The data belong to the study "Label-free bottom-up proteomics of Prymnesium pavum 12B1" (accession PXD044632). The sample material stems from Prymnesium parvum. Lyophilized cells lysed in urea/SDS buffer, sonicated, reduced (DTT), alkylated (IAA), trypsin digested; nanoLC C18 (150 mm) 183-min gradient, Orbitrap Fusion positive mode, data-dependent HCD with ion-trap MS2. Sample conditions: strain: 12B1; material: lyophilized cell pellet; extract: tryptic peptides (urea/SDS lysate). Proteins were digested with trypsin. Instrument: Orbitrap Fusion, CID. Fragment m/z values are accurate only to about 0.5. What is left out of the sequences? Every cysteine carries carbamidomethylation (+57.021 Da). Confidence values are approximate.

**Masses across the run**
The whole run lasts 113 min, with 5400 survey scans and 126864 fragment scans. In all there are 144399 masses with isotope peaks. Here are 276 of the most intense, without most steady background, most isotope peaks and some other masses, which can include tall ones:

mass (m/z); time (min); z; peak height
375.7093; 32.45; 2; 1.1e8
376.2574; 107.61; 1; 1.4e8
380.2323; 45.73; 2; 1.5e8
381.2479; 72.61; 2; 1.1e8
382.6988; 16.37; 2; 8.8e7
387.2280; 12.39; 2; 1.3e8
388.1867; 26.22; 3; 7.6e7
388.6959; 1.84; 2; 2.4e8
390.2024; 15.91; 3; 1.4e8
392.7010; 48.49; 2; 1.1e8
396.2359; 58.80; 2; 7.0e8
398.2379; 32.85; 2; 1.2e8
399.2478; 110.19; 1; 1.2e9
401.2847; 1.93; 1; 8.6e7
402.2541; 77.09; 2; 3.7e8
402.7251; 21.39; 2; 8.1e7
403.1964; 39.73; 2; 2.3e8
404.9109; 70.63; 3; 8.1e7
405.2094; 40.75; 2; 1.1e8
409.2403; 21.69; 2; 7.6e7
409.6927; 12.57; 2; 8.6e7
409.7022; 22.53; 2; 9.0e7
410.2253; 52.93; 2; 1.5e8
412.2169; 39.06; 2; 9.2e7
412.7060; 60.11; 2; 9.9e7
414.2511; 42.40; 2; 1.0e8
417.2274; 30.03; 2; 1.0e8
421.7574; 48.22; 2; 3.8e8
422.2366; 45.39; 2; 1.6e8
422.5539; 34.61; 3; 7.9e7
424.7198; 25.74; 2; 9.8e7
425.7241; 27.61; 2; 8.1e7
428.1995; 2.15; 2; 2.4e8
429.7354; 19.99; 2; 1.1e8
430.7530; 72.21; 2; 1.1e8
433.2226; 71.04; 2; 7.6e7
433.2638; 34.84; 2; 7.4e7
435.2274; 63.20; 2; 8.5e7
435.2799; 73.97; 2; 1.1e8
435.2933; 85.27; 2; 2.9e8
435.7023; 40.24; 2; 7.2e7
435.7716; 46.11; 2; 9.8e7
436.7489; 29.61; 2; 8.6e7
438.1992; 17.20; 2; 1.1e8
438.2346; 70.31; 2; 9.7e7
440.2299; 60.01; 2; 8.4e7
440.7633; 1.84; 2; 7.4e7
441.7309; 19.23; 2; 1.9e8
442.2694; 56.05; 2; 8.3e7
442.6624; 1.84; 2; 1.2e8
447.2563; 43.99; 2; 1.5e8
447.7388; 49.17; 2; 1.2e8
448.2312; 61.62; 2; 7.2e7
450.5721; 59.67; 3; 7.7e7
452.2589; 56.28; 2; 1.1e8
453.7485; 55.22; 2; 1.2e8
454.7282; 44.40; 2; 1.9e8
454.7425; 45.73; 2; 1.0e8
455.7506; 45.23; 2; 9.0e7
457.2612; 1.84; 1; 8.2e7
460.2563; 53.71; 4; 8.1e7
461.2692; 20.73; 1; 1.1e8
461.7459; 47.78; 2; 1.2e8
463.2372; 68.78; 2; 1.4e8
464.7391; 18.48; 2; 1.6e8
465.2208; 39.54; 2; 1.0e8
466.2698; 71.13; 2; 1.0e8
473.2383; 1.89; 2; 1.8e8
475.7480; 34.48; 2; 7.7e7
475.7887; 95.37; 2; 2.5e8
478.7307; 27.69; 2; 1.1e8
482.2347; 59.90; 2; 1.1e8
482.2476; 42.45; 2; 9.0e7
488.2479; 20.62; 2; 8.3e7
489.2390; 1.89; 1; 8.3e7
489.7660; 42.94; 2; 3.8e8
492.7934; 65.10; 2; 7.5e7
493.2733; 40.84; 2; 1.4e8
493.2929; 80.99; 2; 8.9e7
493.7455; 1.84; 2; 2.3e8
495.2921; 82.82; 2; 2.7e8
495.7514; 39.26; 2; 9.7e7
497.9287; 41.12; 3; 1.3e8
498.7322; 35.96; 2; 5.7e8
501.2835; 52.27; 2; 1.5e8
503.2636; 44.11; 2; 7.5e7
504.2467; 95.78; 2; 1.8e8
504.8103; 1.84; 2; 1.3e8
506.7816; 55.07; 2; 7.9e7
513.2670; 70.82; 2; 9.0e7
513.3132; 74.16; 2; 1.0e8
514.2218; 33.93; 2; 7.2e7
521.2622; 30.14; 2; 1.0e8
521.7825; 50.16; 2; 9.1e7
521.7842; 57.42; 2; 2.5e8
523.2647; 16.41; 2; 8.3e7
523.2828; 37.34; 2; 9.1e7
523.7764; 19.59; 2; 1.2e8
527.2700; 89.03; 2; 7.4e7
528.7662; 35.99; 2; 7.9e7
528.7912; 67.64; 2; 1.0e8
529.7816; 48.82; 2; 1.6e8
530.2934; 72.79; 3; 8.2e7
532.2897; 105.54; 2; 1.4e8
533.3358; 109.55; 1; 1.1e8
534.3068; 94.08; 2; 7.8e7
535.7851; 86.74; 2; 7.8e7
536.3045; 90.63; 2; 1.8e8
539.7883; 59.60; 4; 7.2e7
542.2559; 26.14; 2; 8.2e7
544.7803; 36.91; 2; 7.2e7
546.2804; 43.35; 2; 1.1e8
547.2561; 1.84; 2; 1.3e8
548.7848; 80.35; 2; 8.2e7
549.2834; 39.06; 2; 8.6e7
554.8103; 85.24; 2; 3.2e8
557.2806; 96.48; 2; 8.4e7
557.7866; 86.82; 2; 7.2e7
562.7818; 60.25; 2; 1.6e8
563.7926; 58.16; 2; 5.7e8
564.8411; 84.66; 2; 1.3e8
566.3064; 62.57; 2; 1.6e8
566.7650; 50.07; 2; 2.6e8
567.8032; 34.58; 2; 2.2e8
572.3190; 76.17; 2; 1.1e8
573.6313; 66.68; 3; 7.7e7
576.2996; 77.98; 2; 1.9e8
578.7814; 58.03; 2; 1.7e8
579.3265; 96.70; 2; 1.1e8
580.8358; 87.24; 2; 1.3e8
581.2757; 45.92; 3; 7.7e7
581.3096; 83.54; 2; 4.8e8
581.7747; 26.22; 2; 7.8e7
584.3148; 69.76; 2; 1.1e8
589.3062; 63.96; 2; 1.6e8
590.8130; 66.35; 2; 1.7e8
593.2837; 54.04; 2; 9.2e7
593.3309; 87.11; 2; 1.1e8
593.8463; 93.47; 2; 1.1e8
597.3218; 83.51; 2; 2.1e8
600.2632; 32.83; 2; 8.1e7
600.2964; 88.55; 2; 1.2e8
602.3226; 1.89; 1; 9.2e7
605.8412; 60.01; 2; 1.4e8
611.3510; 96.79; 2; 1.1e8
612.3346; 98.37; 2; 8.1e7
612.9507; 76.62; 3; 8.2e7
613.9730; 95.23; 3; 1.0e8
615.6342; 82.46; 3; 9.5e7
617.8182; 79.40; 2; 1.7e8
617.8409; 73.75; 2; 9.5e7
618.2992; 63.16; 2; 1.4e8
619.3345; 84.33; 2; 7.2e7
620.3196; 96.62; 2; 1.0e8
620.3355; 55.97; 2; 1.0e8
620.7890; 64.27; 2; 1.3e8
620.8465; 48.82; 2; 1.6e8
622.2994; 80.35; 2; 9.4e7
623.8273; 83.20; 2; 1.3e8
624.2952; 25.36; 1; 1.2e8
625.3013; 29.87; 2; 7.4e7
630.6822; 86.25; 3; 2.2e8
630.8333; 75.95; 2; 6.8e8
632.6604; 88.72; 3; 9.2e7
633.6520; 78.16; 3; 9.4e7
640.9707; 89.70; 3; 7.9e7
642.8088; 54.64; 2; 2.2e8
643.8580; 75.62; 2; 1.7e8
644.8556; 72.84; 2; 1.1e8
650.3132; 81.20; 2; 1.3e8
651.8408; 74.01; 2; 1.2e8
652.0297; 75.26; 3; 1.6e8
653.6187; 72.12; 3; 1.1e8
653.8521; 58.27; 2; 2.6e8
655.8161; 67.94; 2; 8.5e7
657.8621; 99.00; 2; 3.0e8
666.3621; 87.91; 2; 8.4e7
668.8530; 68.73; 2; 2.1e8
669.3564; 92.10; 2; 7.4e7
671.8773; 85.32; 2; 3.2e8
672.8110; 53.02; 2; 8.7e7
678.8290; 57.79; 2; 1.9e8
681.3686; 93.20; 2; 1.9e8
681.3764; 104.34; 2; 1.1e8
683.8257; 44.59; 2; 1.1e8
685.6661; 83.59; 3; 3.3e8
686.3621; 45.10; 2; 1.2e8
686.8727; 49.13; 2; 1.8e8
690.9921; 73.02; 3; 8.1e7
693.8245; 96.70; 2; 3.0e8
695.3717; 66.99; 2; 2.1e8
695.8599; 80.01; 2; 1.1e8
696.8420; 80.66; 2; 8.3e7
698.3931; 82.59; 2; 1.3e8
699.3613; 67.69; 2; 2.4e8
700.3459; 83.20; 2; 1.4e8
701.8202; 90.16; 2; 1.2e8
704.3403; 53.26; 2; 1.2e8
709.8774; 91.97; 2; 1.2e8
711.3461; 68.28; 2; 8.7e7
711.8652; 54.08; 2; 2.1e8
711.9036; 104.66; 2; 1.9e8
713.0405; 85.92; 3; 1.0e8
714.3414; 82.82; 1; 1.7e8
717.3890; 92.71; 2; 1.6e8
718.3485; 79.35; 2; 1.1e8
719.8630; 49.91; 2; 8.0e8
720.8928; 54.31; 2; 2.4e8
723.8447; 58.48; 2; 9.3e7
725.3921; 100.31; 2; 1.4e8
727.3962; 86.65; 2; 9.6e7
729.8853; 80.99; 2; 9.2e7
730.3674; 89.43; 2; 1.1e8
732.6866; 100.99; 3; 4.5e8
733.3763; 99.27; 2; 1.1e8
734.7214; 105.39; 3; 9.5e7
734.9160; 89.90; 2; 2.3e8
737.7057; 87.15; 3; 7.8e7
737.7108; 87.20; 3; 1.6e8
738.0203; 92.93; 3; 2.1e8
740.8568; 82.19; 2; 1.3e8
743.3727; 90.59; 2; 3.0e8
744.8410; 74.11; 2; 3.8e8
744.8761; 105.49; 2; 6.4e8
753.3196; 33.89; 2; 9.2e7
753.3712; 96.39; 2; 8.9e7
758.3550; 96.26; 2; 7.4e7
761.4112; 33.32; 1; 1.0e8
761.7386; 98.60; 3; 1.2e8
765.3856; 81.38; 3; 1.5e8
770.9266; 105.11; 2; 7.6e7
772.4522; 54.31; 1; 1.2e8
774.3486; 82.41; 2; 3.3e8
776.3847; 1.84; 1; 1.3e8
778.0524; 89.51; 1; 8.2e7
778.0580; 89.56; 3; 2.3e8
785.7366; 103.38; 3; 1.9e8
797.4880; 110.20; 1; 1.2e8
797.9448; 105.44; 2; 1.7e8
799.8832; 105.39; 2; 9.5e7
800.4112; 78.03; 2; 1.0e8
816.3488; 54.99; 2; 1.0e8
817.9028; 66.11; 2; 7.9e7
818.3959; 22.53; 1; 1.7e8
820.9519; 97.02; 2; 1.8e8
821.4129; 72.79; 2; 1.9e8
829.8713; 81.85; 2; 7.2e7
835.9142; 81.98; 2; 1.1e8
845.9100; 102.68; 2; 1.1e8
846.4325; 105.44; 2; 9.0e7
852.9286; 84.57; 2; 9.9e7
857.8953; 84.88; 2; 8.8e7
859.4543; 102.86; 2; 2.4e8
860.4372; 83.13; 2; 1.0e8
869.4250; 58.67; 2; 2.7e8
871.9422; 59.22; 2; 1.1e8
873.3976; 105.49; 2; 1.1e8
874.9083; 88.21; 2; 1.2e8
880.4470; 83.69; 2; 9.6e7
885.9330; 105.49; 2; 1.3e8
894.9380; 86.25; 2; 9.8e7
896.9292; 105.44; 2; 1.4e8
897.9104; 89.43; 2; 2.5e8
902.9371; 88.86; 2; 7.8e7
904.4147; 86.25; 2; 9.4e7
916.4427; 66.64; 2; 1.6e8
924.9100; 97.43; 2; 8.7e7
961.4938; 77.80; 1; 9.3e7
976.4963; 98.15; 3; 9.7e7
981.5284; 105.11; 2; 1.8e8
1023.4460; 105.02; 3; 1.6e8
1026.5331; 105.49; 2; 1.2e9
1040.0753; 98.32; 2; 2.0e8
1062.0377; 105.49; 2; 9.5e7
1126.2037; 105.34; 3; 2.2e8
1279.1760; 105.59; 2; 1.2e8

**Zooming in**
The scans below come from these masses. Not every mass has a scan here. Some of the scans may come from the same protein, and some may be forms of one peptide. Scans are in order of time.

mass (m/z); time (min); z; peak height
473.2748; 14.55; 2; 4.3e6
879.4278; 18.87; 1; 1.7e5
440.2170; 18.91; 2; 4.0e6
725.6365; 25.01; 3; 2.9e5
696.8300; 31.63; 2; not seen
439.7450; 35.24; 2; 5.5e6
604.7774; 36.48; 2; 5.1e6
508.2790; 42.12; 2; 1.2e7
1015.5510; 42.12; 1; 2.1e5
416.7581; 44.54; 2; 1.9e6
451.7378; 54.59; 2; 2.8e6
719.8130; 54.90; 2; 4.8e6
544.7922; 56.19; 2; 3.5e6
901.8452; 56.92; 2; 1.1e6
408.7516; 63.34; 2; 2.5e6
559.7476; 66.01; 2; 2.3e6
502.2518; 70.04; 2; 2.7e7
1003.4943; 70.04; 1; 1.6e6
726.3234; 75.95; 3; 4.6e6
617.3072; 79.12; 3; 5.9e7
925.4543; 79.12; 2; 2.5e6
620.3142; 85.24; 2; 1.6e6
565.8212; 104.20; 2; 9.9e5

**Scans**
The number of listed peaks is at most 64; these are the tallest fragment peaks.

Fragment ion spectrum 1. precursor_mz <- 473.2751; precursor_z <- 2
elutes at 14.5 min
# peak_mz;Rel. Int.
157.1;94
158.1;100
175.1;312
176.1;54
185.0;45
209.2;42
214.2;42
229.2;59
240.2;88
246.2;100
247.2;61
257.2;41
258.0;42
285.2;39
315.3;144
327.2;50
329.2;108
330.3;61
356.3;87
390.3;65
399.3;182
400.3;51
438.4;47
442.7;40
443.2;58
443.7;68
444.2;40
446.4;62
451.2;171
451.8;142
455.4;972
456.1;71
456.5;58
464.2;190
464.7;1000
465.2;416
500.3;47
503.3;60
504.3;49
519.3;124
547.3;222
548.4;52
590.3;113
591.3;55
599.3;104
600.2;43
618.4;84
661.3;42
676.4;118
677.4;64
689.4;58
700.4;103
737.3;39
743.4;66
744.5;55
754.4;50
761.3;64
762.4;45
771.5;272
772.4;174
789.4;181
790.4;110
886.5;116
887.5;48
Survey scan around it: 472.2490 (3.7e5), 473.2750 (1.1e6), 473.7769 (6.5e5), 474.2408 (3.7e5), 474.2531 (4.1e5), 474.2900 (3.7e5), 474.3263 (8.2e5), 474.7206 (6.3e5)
Potential peptides:
1. RLETVTAR	0.99
Source protein: Adenylyl cyclase-associated protein (AB1Y20_016972, A0AB34ICX8)
Assigned peaks: {"y1-H2O": 157.1, "y1-NH3": 158.1, "y1": 175.1, "y2-NH3": 229.2, "y2": 246.2, "y3-H2O": 329.2, "b3": 399.3, "b3 isotope": 400.3, "prec-H2O^2+": 464.7, "prec-NH3^2+": 465.2, "b4": 500.3, "y5": 547.3, "y5 isotope": 548.4, "b5": 599.3, "b5 isotope": 600.2, "y6": 676.4, "y6 isotope": 677.4, "b6": 700.4, "a7": 743.4, "b7-NH3": 754.4, "b7": 771.5, "y7": 789.4, "y7 isotope": 790.4}

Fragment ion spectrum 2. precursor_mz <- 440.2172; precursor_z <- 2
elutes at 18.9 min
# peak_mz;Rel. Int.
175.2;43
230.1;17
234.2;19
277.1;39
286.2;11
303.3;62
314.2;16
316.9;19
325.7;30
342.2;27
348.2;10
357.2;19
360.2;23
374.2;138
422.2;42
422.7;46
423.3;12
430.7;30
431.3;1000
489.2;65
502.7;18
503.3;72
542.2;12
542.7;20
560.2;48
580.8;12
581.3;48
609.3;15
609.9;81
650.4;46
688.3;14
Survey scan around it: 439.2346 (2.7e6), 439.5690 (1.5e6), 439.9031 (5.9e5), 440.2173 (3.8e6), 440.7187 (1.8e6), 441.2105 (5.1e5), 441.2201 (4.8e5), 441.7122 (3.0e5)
Potential peptides:
1. QTFEAQR	0.99
Source protein: Adenylyl cyclase-associated protein (AB1Y20_016972, A0AB34ICX8)
Assigned peaks: {"y1": 175.2, "y2": 303.3, "y5^2+": 325.7, "b3-NH3": 360.2, "y3": 374.2, "prec-H2O^2+": 431.3, "b4-NH3": 489.2, "y4": 503.3, "b5-NH3": 560.2, "y5": 650.4}

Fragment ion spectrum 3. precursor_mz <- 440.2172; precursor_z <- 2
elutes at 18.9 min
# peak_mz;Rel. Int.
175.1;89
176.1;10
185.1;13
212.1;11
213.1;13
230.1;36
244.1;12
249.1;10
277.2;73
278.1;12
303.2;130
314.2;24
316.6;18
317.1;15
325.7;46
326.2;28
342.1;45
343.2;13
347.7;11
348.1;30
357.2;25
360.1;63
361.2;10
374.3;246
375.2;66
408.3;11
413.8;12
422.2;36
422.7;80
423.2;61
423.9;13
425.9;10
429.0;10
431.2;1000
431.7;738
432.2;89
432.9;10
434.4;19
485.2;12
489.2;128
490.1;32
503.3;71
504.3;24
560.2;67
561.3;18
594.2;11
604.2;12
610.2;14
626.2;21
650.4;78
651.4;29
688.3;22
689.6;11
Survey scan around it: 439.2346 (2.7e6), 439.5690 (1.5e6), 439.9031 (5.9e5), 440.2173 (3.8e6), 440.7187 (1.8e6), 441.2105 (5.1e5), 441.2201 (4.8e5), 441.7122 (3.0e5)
The same precursor as scan 2 and at about the same time. Shared peaks include scan 2's y1, y2, y3, y4, y5 and y5^2+.
Potential peptides:
1. QTFEAQR	0.99
Source protein: Adenylyl cyclase-associated protein (AB1Y20_016972, A0AB34ICX8)
Assigned peaks: {"y1": 175.1, "b2": 230.1, "y2": 303.2, "y5^2+": 325.7, "y3-NH3": 357.2, "b3-NH3": 360.1, "b3-NH3 isotope": 361.2, "y3": 374.3, "y3 isotope": 375.2, "prec-H2O^2+": 431.2, "b4-NH3": 489.2, "b4-NH3 isotope": 490.1, "y4": 503.3, "y4 isotope": 504.3, "b5-NH3": 560.2, "b5-NH3 isotope": 561.3, "y5": 650.4, "y5 isotope": 651.4, "b6-NH3": 688.3}

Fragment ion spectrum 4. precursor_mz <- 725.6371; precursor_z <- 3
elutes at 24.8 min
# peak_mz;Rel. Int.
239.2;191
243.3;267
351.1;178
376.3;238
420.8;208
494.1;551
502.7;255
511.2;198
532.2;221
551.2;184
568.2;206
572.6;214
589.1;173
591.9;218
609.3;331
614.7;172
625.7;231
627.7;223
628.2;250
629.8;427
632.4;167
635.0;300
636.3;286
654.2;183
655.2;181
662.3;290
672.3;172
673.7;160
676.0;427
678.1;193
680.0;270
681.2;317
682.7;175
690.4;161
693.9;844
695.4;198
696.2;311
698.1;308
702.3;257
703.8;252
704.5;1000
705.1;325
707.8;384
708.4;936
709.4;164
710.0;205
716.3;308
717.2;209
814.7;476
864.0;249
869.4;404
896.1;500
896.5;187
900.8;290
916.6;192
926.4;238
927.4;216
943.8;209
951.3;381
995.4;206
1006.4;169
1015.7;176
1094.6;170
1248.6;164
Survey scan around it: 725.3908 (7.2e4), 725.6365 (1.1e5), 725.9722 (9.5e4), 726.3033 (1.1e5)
Potential peptides:
1. AANKYM(+15.99)CPCHGSQYDATGK	0.90
Source protein: plastoquinol--plastocyanin reductase (AB1Y20_010251, A0AB34K3G1)
Assigned peaks: {"b3-H2O": 239.2, "y4": 376.3, "y10^2+": 532.2, "b10^2+": 625.7, "y6 or b11^2+": 654.2, "b6": 695.4, "y18^3+": 702.3, "y14^2+": 814.7, "y8": 869.4, "y15^2+": 896.1, "b15^2+": 900.8, "y9": 926.4}

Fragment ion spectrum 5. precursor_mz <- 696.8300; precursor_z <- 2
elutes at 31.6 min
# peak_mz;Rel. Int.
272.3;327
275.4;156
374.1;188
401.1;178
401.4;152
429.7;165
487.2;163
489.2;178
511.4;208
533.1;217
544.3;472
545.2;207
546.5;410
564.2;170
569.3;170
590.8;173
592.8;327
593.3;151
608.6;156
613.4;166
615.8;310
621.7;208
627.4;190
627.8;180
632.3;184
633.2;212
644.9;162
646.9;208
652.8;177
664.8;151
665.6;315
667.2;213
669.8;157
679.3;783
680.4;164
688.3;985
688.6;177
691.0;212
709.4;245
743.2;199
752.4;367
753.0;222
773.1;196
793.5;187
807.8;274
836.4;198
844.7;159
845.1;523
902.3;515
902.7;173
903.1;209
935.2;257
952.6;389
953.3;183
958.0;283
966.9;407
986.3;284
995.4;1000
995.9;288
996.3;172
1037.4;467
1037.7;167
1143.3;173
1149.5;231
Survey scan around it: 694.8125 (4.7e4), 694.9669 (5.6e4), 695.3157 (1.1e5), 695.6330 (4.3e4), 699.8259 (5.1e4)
Potential peptides:
1. VNNICLDECKK	0.99
Source protein: Adenylyl cyclase-associated protein (AB1Y20_016972, A0AB34ICX8)
Assigned peaks: {"y2": 275.4, "y4": 564.2, "y5": 679.3, "y5 isotope": 680.4, "prec-H2O^2+": 688.3, "y7": 952.6}

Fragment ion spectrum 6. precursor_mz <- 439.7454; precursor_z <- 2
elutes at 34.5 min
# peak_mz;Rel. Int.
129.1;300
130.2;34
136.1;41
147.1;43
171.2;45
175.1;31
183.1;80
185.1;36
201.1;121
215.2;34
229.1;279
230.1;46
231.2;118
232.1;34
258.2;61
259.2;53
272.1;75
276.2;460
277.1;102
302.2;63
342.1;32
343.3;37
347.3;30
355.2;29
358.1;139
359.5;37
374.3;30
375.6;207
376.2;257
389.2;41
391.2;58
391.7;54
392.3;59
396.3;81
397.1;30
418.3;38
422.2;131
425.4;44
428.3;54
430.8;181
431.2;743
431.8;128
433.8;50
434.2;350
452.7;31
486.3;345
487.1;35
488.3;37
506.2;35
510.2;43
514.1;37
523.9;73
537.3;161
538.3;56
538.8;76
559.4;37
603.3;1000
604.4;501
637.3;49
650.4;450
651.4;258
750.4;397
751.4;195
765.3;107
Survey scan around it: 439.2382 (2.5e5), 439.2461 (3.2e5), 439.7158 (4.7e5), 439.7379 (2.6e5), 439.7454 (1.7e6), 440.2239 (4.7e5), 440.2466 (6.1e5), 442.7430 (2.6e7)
Potential peptides:
1. KFPYPAR	0.95
Source protein: plastoquinol--plastocyanin reductase (AB1Y20_010251, A0AB34K3G1)
Assigned peaks: {"imm Y": 136.1, "y1": 175.1, "y2-NH3": 229.1, "b2-H2O": 258.2, "b2": 276.2, "y3": 343.3, "b3-H2O": 355.2, "y6^2+": 375.6, "prec-H2O^2+": 431.2, "y4": 506.2, "y5": 603.3, "y5 isotope": 604.4, "y6": 750.4, "y6 isotope": 751.4}

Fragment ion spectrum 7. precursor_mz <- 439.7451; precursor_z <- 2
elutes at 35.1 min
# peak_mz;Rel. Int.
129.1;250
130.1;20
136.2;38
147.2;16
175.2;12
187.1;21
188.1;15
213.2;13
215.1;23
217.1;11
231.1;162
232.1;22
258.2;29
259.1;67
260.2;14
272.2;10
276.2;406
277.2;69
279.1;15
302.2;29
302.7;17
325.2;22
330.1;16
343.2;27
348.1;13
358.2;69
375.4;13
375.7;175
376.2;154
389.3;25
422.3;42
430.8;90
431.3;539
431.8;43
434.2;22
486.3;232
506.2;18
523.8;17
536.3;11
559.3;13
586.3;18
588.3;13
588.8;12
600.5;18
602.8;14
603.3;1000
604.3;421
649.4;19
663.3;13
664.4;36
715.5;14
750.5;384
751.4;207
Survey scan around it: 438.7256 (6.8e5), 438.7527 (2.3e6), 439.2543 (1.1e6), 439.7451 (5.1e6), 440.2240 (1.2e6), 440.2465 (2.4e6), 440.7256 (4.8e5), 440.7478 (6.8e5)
The same precursor as scan 6. Shared peaks include scan 6's b2, y3, y5, y6 and y6^2+.
Potential peptides:
1. KFPYPAR	0.99
Source protein: plastoquinol--plastocyanin reductase (AB1Y20_010251, A0AB34K3G1)
Assigned peaks: {"imm Y": 136.2, "b2-H2O": 258.2, "b2-NH3": 259.1, "b2": 276.2, "y5^2+": 302.2, "y3-H2O": 325.2, "y3": 343.2, "y6^2+": 375.7, "prec-H2O^2+": 430.8, "y5": 603.3, "y5 isotope": 604.3, "y6": 750.5, "y6 isotope": 751.4}

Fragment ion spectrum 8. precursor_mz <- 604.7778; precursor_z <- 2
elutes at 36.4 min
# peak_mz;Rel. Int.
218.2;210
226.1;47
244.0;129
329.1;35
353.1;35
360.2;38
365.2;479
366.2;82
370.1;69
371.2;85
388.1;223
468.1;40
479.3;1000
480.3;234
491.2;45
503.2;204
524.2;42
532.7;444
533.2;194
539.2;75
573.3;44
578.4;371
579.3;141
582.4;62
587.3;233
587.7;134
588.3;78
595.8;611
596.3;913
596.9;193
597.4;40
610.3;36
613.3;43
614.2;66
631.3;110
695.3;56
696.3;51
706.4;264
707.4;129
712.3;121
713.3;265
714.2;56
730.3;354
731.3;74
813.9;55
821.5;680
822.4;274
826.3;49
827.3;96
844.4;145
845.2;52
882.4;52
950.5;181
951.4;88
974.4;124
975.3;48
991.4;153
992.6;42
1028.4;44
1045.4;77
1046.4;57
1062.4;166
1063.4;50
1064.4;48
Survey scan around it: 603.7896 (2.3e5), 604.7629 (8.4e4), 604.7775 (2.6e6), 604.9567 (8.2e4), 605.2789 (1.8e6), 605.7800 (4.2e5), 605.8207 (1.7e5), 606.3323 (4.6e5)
Potential peptides:
1. GSNEDQVNFAK	0.99
Source protein: Adenylyl cyclase-associated protein (AB1Y20_016972, A0AB34ICX8)
Assigned peaks: {"y2": 218.2, "a4": 360.2, "y3": 365.2, "y3 isotope": 366.2, "b4-H2O": 370.1, "b4-NH3": 371.2, "b4": 388.1, "y4": 479.3, "y4 isotope": 480.3, "b5": 503.2, "y9^2+": 532.7, "y5": 578.4, "y5 isotope": 579.3, "prec-H2O^2+": 595.8, "b6-H2O": 613.3, "b6-NH3": 614.2, "b6": 631.3, "y6": 706.4, "y6 isotope": 707.4, "b7-H2O": 712.3, "b7-NH3": 713.3, "b7-NH3 isotope": 714.2, "b7": 730.3, "b7 isotope": 731.3, "y7": 821.5, "y7 isotope": 822.4, "b8-H2O": 826.3, "b8-NH3": 827.3, "b8": 844.4, "b8 isotope": 845.2, "y8": 950.5, "y8 isotope": 951.4, "b9-NH3": 974.4, "b9-NH3 isotope": 975.3, "b9": 991.4, "b9 isotope": 992.6, "b10-NH3": 1045.4, "b10": 1062.4, "b10 isotope": 1063.4}

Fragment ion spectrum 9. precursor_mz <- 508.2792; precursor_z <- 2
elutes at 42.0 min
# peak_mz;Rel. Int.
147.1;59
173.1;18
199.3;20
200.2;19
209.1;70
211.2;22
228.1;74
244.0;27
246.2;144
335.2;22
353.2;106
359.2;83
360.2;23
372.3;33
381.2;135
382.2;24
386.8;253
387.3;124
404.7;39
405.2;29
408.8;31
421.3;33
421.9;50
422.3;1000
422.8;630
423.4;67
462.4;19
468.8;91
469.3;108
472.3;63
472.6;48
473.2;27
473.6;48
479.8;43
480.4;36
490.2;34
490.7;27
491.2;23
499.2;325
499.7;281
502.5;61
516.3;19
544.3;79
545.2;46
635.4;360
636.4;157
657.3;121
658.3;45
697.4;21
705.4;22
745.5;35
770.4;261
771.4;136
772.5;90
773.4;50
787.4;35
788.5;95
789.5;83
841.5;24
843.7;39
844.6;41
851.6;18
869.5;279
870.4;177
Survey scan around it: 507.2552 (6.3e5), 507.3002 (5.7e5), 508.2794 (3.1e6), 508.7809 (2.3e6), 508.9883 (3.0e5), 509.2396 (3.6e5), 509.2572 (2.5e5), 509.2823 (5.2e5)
Potential peptides:
1. GDAHYLIVK	0.99
Source protein: plastoquinol--plastocyanin reductase (AB1Y20_010251, A0AB34K3G1)
Assigned peaks: {"y1": 147.1, "b2": 173.1, "y2": 246.2, "a4": 353.2, "y3": 359.2, "y3 isotope": 360.2, "b4": 381.2, "b4 isotope": 382.2, "y6^2+": 386.8, "y7^2+": 422.3, "y8^2+": 479.8, "prec-H2O^2+": 499.2, "b5": 544.3, "y5": 635.4, "y5 isotope": 636.4, "b6": 657.3, "b6 isotope": 658.3, "b7": 770.4, "b7 isotope": 771.4, "y6": 772.5, "y6 isotope": 773.4, "a8": 841.5, "b8": 869.5, "b8 isotope": 870.4}

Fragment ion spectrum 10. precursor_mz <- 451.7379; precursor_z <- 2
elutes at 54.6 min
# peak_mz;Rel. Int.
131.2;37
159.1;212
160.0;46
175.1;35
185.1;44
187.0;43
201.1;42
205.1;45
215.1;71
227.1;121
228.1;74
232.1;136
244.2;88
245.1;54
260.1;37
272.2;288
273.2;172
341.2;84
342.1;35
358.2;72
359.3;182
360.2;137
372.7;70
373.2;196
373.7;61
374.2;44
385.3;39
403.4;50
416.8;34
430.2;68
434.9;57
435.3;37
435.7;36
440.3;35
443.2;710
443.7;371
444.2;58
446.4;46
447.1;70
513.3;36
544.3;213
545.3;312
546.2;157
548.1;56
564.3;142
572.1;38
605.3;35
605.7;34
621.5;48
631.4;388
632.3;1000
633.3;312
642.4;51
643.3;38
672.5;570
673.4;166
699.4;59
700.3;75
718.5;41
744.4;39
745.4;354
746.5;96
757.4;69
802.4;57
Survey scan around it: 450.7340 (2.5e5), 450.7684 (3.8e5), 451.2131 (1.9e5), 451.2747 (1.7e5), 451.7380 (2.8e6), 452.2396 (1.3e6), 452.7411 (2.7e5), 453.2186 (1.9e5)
Potential peptides:
1. TGLSWNPK	0.99
Source protein: Adenylyl cyclase-associated protein (AB1Y20_016972, A0AB34ICX8)
Assigned peaks: {"a2": 131.2, "y2-NH3": 227.1, "y2 or a3": 244.2, "b3": 272.2, "b4-H2O or y3-NH3": 341.2, "y3": 358.2, "b4": 359.3, "y6^2+": 372.7, "prec-H2O^2+": 443.2, "prec-NH3^2+": 443.7, "y4": 544.3, "b5": 545.3, "y5": 631.4, "b6-NH3": 642.4, "y6": 744.4}

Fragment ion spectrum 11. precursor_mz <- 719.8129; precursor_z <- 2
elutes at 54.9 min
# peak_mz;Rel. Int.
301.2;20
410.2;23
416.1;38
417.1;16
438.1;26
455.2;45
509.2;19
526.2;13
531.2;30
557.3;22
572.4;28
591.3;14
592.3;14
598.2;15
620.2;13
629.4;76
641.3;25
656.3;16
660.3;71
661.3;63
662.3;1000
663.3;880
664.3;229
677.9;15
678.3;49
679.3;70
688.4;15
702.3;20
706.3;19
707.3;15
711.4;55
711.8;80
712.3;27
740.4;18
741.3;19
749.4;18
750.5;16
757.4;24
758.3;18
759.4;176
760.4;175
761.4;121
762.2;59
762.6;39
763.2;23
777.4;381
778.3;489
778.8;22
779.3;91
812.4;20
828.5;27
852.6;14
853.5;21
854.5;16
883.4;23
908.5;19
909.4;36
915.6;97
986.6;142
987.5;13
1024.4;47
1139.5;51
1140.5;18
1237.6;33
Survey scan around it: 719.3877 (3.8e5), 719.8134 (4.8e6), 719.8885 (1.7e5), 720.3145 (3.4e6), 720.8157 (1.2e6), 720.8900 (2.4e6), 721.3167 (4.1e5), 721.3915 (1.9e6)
Potential peptides:
1. SAAADDFVPDM(+15.99)QR	0.50
2. SAAADDFVP(+15.99)DMQR	0.35
The peaks do not settle the modification site.
Source protein: plastoquinol--plastocyanin reductase (AB1Y20_010251, A0AB34K3G1)
Assigned peaks for the leading candidate: {"b4": 301.2, "b5": 416.1, "b6": 531.2, "b7-H2O": 660.3, "y5": 662.3, "b7": 678.3, "b8-H2O": 759.4, "y6": 761.4, "y6 isotope": 762.2, "b8": 777.4}

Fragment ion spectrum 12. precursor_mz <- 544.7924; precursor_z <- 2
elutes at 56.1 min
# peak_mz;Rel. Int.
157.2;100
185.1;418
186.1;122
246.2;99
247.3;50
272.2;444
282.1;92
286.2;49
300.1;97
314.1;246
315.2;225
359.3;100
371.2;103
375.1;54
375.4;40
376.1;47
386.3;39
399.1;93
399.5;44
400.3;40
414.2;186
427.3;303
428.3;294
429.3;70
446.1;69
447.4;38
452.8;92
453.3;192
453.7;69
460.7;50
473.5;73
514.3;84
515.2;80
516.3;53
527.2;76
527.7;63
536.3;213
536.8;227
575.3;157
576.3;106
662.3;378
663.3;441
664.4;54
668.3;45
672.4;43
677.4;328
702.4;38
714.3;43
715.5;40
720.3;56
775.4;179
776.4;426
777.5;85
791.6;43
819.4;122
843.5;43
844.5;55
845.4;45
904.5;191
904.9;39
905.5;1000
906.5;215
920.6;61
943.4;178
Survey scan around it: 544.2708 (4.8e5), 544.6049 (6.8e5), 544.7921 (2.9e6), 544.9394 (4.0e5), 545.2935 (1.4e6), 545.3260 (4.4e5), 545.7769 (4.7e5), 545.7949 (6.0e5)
Potential peptides:
1. AIEISEAEVK	0.99
Source protein: Adenylyl cyclase-associated protein (AB1Y20_016972, A0AB34ICX8)
Assigned peaks: {"a2": 157.2, "b2": 185.1, "y2": 246.2, "a3": 286.2, "b3": 314.1, "y3": 375.1, "b4": 427.3, "y4": 446.1, "y8^2+": 452.8, "b5": 514.3, "y5": 575.3, "y6": 662.3, "b7": 714.3, "y7": 775.4, "b8": 843.5, "y8": 904.5}

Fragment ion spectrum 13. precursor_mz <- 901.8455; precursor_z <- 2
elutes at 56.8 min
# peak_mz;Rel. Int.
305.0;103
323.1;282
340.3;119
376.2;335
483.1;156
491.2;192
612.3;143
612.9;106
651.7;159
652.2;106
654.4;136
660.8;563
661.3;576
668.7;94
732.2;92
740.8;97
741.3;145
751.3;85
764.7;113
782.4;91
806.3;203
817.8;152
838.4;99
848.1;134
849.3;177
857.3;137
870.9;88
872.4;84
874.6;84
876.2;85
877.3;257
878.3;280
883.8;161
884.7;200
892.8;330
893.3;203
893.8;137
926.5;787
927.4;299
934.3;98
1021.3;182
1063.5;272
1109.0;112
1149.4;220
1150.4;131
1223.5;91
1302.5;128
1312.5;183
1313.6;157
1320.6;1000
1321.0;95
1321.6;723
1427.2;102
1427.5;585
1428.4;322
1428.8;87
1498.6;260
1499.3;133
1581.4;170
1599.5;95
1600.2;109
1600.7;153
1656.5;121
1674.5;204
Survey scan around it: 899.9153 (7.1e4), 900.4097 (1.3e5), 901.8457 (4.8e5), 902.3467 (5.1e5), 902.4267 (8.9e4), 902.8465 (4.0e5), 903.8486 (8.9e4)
Compared with scan 4, the neutral mass is about 372.21 Da lighter. Shared peaks include scan 4's y4 and y9. Shifted by that mass: that scan's b6 to 323.1 (b2 here).
Potential peptides:
1. (+27.99)-YMCPCHGSQYDATGK	0.90
Source protein: plastoquinol--plastocyanin reductase (AB1Y20_010251, A0AB34K3G1)
Assigned peaks: {"b2": 323.1, "y4": 376.2, "b3": 483.1, "y5": 491.2, "y11^2+": 612.3, "y6": 654.4, "y12^2+": 660.8, "y13^2+ or b12-H2O^2+": 740.8, "y7": 782.4, "y14^2+": 806.3, "a6": 849.3, "b6": 877.3, "prec-H2O^2+": 892.8, "y9": 926.5, "y9 isotope": 927.4, "b7": 934.3, "b8": 1021.3, "y10": 1063.5, "b9": 1149.4, "b9 isotope": 1150.4, "y11": 1223.5, "y12-H2O": 1302.5, "b10": 1312.5, "b10 isotope": 1313.6, "y12": 1320.6, "b11": 1427.5, "b11 isotope": 1428.4, "b12": 1498.6, "b13": 1599.5, "b14": 1656.5}

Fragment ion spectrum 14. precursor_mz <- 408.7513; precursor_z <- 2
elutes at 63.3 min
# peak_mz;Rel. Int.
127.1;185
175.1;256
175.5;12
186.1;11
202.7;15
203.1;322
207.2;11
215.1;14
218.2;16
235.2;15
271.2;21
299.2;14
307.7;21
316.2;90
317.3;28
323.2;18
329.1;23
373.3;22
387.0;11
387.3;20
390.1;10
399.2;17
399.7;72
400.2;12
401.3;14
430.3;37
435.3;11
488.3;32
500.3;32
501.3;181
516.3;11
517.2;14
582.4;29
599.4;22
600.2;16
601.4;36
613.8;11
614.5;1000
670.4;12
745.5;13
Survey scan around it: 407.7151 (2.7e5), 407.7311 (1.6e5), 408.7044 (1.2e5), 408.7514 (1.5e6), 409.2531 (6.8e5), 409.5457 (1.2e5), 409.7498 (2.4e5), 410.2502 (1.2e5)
Potential peptides:
1. AMLALVAK	0.99
Source protein: Adenylyl cyclase-associated protein (AB1Y20_016972, A0AB34ICX8)
Assigned peaks: {"a2": 175.1, "b2": 203.1, "y6^2+": 307.7, "b3": 316.2, "y3": 317.3, "y7^2+": 373.3, "prec-H2O^2+": 399.7, "y4": 430.3, "b5": 500.3, "y5": 501.3, "b6-NH3": 582.4, "b6": 599.4, "y6": 614.5}

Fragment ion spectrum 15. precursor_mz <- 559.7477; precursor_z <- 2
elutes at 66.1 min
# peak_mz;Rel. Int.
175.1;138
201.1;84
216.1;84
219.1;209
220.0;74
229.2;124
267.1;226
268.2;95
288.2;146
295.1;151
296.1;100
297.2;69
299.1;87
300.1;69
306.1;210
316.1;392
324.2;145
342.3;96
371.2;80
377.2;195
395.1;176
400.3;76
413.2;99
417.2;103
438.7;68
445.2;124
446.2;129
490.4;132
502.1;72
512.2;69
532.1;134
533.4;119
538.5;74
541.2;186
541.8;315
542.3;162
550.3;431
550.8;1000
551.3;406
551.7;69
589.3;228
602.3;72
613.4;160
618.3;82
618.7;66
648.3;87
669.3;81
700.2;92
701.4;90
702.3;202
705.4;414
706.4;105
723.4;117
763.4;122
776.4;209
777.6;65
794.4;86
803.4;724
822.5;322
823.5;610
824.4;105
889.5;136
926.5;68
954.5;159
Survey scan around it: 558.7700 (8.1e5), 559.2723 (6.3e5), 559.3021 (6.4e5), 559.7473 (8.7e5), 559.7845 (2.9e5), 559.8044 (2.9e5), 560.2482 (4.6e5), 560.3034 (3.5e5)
Potential peptides:
1. WETLSMAHSG	0.99
Source protein: Adenylyl cyclase-associated protein (AB1Y20_016972, A0AB34ICX8)
Assigned peaks: {"a2": 288.2, "y6^2+": 295.1, "b2": 316.1, "y4": 371.2, "b3": 417.2, "b4-H2O": 512.2, "prec-H2O^2+": 550.8, "y6": 589.3, "y7": 702.3, "y8": 803.4}

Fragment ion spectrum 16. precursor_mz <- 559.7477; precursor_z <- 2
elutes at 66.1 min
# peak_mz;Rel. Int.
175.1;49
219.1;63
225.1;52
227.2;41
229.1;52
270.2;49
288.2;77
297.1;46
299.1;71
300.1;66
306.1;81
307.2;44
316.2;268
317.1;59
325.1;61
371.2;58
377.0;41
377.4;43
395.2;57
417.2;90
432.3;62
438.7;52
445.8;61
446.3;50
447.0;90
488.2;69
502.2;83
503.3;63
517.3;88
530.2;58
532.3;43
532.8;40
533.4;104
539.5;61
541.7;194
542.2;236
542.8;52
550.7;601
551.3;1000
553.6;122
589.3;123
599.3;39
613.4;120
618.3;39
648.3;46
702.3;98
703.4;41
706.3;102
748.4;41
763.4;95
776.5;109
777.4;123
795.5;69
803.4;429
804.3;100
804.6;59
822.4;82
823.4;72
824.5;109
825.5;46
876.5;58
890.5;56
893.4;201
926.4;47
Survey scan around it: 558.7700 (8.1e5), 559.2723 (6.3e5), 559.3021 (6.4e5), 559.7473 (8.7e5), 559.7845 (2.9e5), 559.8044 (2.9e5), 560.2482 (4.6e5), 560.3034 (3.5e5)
Same precursor as scan 15 and at about the same time. The peaks in common include scan 15's b2, b3, y4, y6, y7 and y8.
Potential peptides:
1. WETLSMAHSG	0.99
Source protein: Adenylyl cyclase-associated protein (AB1Y20_016972, A0AB34ICX8)
Assigned peaks: {"a2": 288.2, "y3": 300.1, "b2": 316.2, "y4": 371.2, "b3": 417.2, "y5": 502.2, "b4": 530.2, "prec-H2O^2+": 550.7, "y6": 589.3, "b5-H2O": 599.3, "y7": 702.3, "y7 isotope": 703.4, "b6": 748.4, "y8": 803.4, "y8 isotope": 804.3}

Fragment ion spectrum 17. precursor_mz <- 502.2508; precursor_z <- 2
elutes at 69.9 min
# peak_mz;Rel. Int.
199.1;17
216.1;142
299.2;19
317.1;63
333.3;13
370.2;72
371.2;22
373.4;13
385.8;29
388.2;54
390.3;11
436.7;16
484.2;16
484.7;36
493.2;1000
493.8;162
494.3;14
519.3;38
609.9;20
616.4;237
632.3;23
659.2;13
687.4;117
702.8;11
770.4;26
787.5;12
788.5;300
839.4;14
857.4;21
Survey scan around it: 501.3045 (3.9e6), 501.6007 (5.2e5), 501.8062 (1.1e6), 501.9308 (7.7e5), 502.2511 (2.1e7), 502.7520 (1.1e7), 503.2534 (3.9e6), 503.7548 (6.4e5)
Potential peptides:
1. TNTAPWWK	0.99
Source protein: plastoquinol--plastocyanin reductase (AB1Y20_010251, A0AB34K3G1)
Assigned peaks: {"b2-NH3": 199.1, "b2": 216.1, "b3-H2O": 299.2, "b3": 317.1, "y2": 333.3, "b4-H2O": 370.2, "y6-H2O^2+": 385.8, "b4": 388.2, "prec-H2O^2+": 493.2, "y3": 519.3, "y4": 616.4, "y5": 687.4, "y6-H2O": 770.4, "y6": 788.5, "b7-H2O": 839.4, "b7": 857.4}

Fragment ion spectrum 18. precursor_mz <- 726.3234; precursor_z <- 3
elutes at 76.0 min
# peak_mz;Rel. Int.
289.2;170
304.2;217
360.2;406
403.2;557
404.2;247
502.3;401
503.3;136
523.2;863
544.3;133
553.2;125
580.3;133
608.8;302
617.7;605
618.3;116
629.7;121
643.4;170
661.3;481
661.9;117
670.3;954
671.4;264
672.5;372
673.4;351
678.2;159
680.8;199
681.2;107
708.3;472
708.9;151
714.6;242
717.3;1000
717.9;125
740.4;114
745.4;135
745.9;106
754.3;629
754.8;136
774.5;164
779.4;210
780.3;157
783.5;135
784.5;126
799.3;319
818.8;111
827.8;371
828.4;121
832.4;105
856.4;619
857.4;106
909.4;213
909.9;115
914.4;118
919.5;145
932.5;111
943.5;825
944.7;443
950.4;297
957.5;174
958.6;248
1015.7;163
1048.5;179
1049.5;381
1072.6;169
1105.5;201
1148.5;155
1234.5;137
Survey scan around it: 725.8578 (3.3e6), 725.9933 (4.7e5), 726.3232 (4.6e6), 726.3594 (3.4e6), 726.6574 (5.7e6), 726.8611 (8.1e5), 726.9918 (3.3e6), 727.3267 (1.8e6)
Potential peptides:
1. TPAPHVNDSWESGEFYANR	0.99
Source protein: Adenylyl cyclase-associated protein (AB1Y20_016972, A0AB34ICX8)
Assigned peaks: {"y2": 289.2, "y3": 360.2, "y4": 523.2, "b10-H2O^2+": 544.3, "b10^2+": 553.2, "b11-H2O^2+": 608.8, "b11^2+": 617.7, "y10^2+": 629.7, "b12^2+": 661.3, "y5": 670.3, "y5 isotope": 671.4, "b13-H2O^2+": 680.8, "b7": 717.3, "b14-H2O^2+": 745.4, "b14^2+": 754.3, "y6": 799.3, "b15-H2O^2+": 818.8, "b15^2+": 827.8, "b8": 832.4, "y7": 856.4, "y7 isotope": 857.4, "b16^2+": 909.4, "b9": 919.5, "y8": 943.5, "y8 isotope": 944.7, "y9": 1072.6, "b10": 1105.5, "b11": 1234.5}

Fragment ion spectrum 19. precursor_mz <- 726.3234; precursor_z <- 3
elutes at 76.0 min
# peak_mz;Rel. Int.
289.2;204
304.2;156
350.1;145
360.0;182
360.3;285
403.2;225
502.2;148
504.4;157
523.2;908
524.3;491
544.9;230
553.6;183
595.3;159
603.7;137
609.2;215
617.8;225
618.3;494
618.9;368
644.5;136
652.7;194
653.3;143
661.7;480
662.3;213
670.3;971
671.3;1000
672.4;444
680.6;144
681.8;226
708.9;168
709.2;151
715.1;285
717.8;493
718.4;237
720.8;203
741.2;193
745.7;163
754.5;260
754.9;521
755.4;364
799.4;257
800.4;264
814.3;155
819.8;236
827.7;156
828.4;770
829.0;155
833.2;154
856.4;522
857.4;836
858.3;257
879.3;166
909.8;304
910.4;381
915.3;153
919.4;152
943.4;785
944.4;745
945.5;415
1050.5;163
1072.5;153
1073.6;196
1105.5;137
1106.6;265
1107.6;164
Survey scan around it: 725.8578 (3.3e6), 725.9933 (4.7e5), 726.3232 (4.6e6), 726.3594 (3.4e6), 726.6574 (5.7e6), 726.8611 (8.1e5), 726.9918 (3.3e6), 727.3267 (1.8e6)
Same precursor as scan 18 and at about the same time. The peaks in common include that scan's y2, y3, y4, y5, y6, y7, y8 and y9.
Potential peptides:
1. TPAPHVNDSWESGEFYANR	0.99
Source protein: Adenylyl cyclase-associated protein (AB1Y20_016972, A0AB34ICX8)
Assigned peaks: {"y2": 289.2, "y3": 360.3, "b5": 504.4, "y4": 523.2, "b10^2+": 553.6, "b11^2+": 617.8, "y5-NH3": 653.3, "b12^2+": 661.7, "y5": 670.3, "b14^2+": 754.5, "y6": 799.4, "y7": 856.4, "b16^2+": 909.8, "b9": 919.4, "y8": 943.4, "y9": 1072.5, "b10": 1105.5}

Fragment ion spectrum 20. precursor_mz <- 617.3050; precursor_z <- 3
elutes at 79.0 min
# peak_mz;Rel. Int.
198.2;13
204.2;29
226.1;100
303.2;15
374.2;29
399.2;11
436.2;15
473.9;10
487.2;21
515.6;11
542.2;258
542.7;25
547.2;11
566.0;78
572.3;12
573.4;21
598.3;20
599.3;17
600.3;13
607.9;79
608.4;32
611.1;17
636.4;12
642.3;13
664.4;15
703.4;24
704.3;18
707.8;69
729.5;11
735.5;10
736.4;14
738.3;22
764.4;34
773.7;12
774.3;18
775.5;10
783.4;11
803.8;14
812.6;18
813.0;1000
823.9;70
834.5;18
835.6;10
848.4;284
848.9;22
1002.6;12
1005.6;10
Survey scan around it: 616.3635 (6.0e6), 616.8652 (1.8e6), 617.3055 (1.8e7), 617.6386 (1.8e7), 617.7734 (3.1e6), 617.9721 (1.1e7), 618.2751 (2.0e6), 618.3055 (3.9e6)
Potential peptides:
1. GPAPLSLALAHCDEVDGK	0.98
Source protein: plastoquinol--plastocyanin reductase (AB1Y20_010251, A0AB34K3G1)
Assigned peaks: {"y2": 204.2, "b3": 226.1, "y15^3+": 542.2, "y16^3+": 566.0, "y11^2+": 607.9, "y14^2+": 764.4, "y15^2+": 813.0, "b16^2+": 823.9, "y16^2+": 848.4}

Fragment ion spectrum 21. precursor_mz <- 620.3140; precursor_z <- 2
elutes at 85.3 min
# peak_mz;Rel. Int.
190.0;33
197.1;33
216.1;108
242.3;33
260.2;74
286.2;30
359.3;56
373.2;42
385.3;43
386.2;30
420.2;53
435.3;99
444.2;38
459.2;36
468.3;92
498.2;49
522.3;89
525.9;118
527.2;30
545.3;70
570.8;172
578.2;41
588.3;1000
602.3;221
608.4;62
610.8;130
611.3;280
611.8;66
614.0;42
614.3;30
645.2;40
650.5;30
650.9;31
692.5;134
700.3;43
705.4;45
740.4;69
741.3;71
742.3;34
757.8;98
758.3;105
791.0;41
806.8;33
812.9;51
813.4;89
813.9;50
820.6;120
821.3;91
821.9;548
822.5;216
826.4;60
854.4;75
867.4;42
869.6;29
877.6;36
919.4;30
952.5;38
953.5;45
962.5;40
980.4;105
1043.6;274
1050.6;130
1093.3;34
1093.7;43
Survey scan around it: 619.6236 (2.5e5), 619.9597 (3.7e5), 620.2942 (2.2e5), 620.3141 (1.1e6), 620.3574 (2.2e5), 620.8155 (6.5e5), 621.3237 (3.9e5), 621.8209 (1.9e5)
Potential peptides:
1. (+42.01)-M(+15.99)DDKFTALLK	0.99
Source protein: Adenylyl cyclase-associated protein (AB1Y20_016972, A0AB34ICX8)
Assigned peaks: {"b1": 190.0, "y2": 260.2, "y3": 373.2, "b3": 420.2, "y4": 444.2, "y8^2+": 468.3, "y9^2+": 525.9, "y5": 545.3, "prec-H2O^2+": 611.3, "y6": 692.5, "y7": 820.6, "b7": 867.4, "b8-H2O": 962.5, "b8": 980.4, "y9": 1050.6, "b9": 1093.7}

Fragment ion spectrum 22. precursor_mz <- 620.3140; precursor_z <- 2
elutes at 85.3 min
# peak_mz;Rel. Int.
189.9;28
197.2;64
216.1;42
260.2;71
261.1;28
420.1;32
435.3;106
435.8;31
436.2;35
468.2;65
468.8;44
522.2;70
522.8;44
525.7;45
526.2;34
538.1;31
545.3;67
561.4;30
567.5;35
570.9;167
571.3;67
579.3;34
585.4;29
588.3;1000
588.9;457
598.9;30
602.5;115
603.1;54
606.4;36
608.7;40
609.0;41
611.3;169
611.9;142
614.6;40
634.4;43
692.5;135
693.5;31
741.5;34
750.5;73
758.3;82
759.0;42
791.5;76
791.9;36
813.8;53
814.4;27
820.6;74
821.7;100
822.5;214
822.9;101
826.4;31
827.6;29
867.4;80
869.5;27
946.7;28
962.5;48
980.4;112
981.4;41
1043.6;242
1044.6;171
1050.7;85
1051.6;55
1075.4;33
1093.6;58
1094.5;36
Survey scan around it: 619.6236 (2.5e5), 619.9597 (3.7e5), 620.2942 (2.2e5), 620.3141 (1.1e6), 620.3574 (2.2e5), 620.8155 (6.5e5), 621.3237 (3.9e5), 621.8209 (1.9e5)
Same precursor as scan 21 and at about the same time. Recurring here: scan 21's b7, b8, b9, y2, y5, y6, y7 and y9.
Potential peptides:
1. (+42.01)-M(+15.99)DDKFTALLK	0.99
Source protein: Adenylyl cyclase-associated protein (AB1Y20_016972, A0AB34ICX8)
Assigned peaks: {"y2": 260.2, "b3": 420.1, "y5": 545.3, "prec-H2O^2+": 611.3, "y6": 692.5, "y6 isotope": 693.5, "y7": 820.6, "b7": 867.4, "b8-H2O": 962.5, "b8": 980.4, "b8 isotope": 981.4, "y9": 1050.7, "y9 isotope": 1051.6, "b9": 1093.6, "b9 isotope": 1094.5}

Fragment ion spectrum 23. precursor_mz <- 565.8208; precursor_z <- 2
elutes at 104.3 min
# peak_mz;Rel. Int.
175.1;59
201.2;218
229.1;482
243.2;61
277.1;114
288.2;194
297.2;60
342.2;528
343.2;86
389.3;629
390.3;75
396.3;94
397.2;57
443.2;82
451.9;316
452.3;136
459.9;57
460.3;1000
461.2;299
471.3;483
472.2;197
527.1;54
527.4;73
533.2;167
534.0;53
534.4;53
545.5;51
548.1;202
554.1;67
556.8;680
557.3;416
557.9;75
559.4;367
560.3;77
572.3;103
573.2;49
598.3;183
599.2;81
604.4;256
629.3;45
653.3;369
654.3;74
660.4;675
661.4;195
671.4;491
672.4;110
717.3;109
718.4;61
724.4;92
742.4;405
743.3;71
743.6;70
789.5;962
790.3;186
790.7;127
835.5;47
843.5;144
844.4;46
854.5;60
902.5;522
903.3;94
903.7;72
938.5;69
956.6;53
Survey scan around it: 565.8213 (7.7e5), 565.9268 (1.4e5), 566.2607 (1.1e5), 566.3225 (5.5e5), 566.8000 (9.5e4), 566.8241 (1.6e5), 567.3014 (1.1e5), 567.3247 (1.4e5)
Potential peptides:
1. DLLETVATLR	0.99
Source protein: sphinganine-1-phosphate aldolase (AB1Y20_008105, A0AB34ISR1)
Assigned peaks: {"y1": 175.1, "a2": 201.2, "b2": 229.1, "y2": 288.2, "b3": 342.2, "y3": 389.3, "y3 isotope": 390.3, "a4 or y4-NH3": 443.2, "y8^2+": 451.9, "y4": 460.3, "y4 isotope": 461.2, "b4": 471.3, "b4 isotope": 472.2, "prec-H2O^2+": 556.8, "y5": 559.4, "y5 isotope": 560.3, "b5": 572.3, "b5 isotope": 573.2, "y6": 660.4, "y6 isotope": 661.4, "b6": 671.4, "b6 isotope": 672.4, "b7-H2O": 724.4, "b7": 742.4, "b7 isotope": 743.3, "y7": 789.5, "b8": 843.5, "b8 isotope": 844.4, "y8": 902.5, "b9-H2O": 938.5, "b9": 956.6}

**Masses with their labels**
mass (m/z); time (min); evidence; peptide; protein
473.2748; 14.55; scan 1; RLETVTAR; Adenylyl cyclase-associated protein (A0AB34ICX8)
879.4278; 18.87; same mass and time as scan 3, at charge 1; QTFEAQR; Adenylyl cyclase-associated protein (A0AB34ICX8)
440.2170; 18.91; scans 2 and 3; QTFEAQR; Adenylyl cyclase-associated protein (A0AB34ICX8)
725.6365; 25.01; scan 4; AANKYM(+15.99)CPCHGSQYDATGK; plastoquinol--plastocyanin reductase (A0AB34K3G1)
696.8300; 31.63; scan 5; VNNICLDECKK; Adenylyl cyclase-associated protein (A0AB34ICX8)
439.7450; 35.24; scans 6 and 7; KFPYPAR; plastoquinol--plastocyanin reductase (A0AB34K3G1)
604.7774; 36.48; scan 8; GSNEDQVNFAK; Adenylyl cyclase-associated protein (A0AB34ICX8)
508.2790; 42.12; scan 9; GDAHYLIVK; plastoquinol--plastocyanin reductase (A0AB34K3G1)
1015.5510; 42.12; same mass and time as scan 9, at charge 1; GDAHYLIVK; plastoquinol--plastocyanin reductase (A0AB34K3G1)
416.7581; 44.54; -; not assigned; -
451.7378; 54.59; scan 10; TGLSWNPK; Adenylyl cyclase-associated protein (A0AB34ICX8)
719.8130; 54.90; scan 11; SAAADDFVPDM(+15.99)QR (site uncertain); plastoquinol--plastocyanin reductase (A0AB34K3G1)
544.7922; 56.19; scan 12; AIEISEAEVK; Adenylyl cyclase-associated protein (A0AB34ICX8)
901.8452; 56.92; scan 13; (+27.99)-YMCPCHGSQYDATGK; plastoquinol--plastocyanin reductase (A0AB34K3G1)
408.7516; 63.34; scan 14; AMLALVAK; Adenylyl cyclase-associated protein (A0AB34ICX8)
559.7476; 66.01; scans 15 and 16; WETLSMAHSG; Adenylyl cyclase-associated protein (A0AB34ICX8)
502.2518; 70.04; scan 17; TNTAPWWK; plastoquinol--plastocyanin reductase (A0AB34K3G1)
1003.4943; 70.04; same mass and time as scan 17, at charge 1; TNTAPWWK; plastoquinol--plastocyanin reductase (A0AB34K3G1)
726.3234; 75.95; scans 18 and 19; TPAPHVNDSWESGEFYANR; Adenylyl cyclase-associated protein (A0AB34ICX8)
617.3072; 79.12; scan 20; GPAPLSLALAHCDEVDGK; plastoquinol--plastocyanin reductase (A0AB34K3G1)
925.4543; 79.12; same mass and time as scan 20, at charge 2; GPAPLSLALAHCDEVDGK; plastoquinol--plastocyanin reductase (A0AB34K3G1)
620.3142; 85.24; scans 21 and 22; (+42.01)-M(+15.99)DDKFTALLK; Adenylyl cyclase-associated protein (A0AB34ICX8)
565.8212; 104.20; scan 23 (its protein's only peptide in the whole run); DLLETVATLR; sphinganine-1-phosphate aldolase (A0AB34ISR1) (rests on one peptide)

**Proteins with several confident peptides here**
- Scans 1, 2, 3, 5, 8, 10, 12, 14, 15, 16, 18, 19, 21 and 22: 10 peptides of Adenylyl cyclase-associated protein (AB1Y20_016972, A0AB34ICX8). These scans cover residues 1-18, 81-95, 150-168, 175-185, 204-211, 335-344, 363-373 and 466-475 of its 475 residues.
- Scans 4, 6, 7, 9, 11, 13, 17 and 20: 7 peptides of plastoquinol--plastocyanin reductase (AB1Y20_010251, A0AB34K3G1). These scans cover residues 39-51, 108-114, 122-130, 156-174, 178-195 and 208-215 of its 215 residues.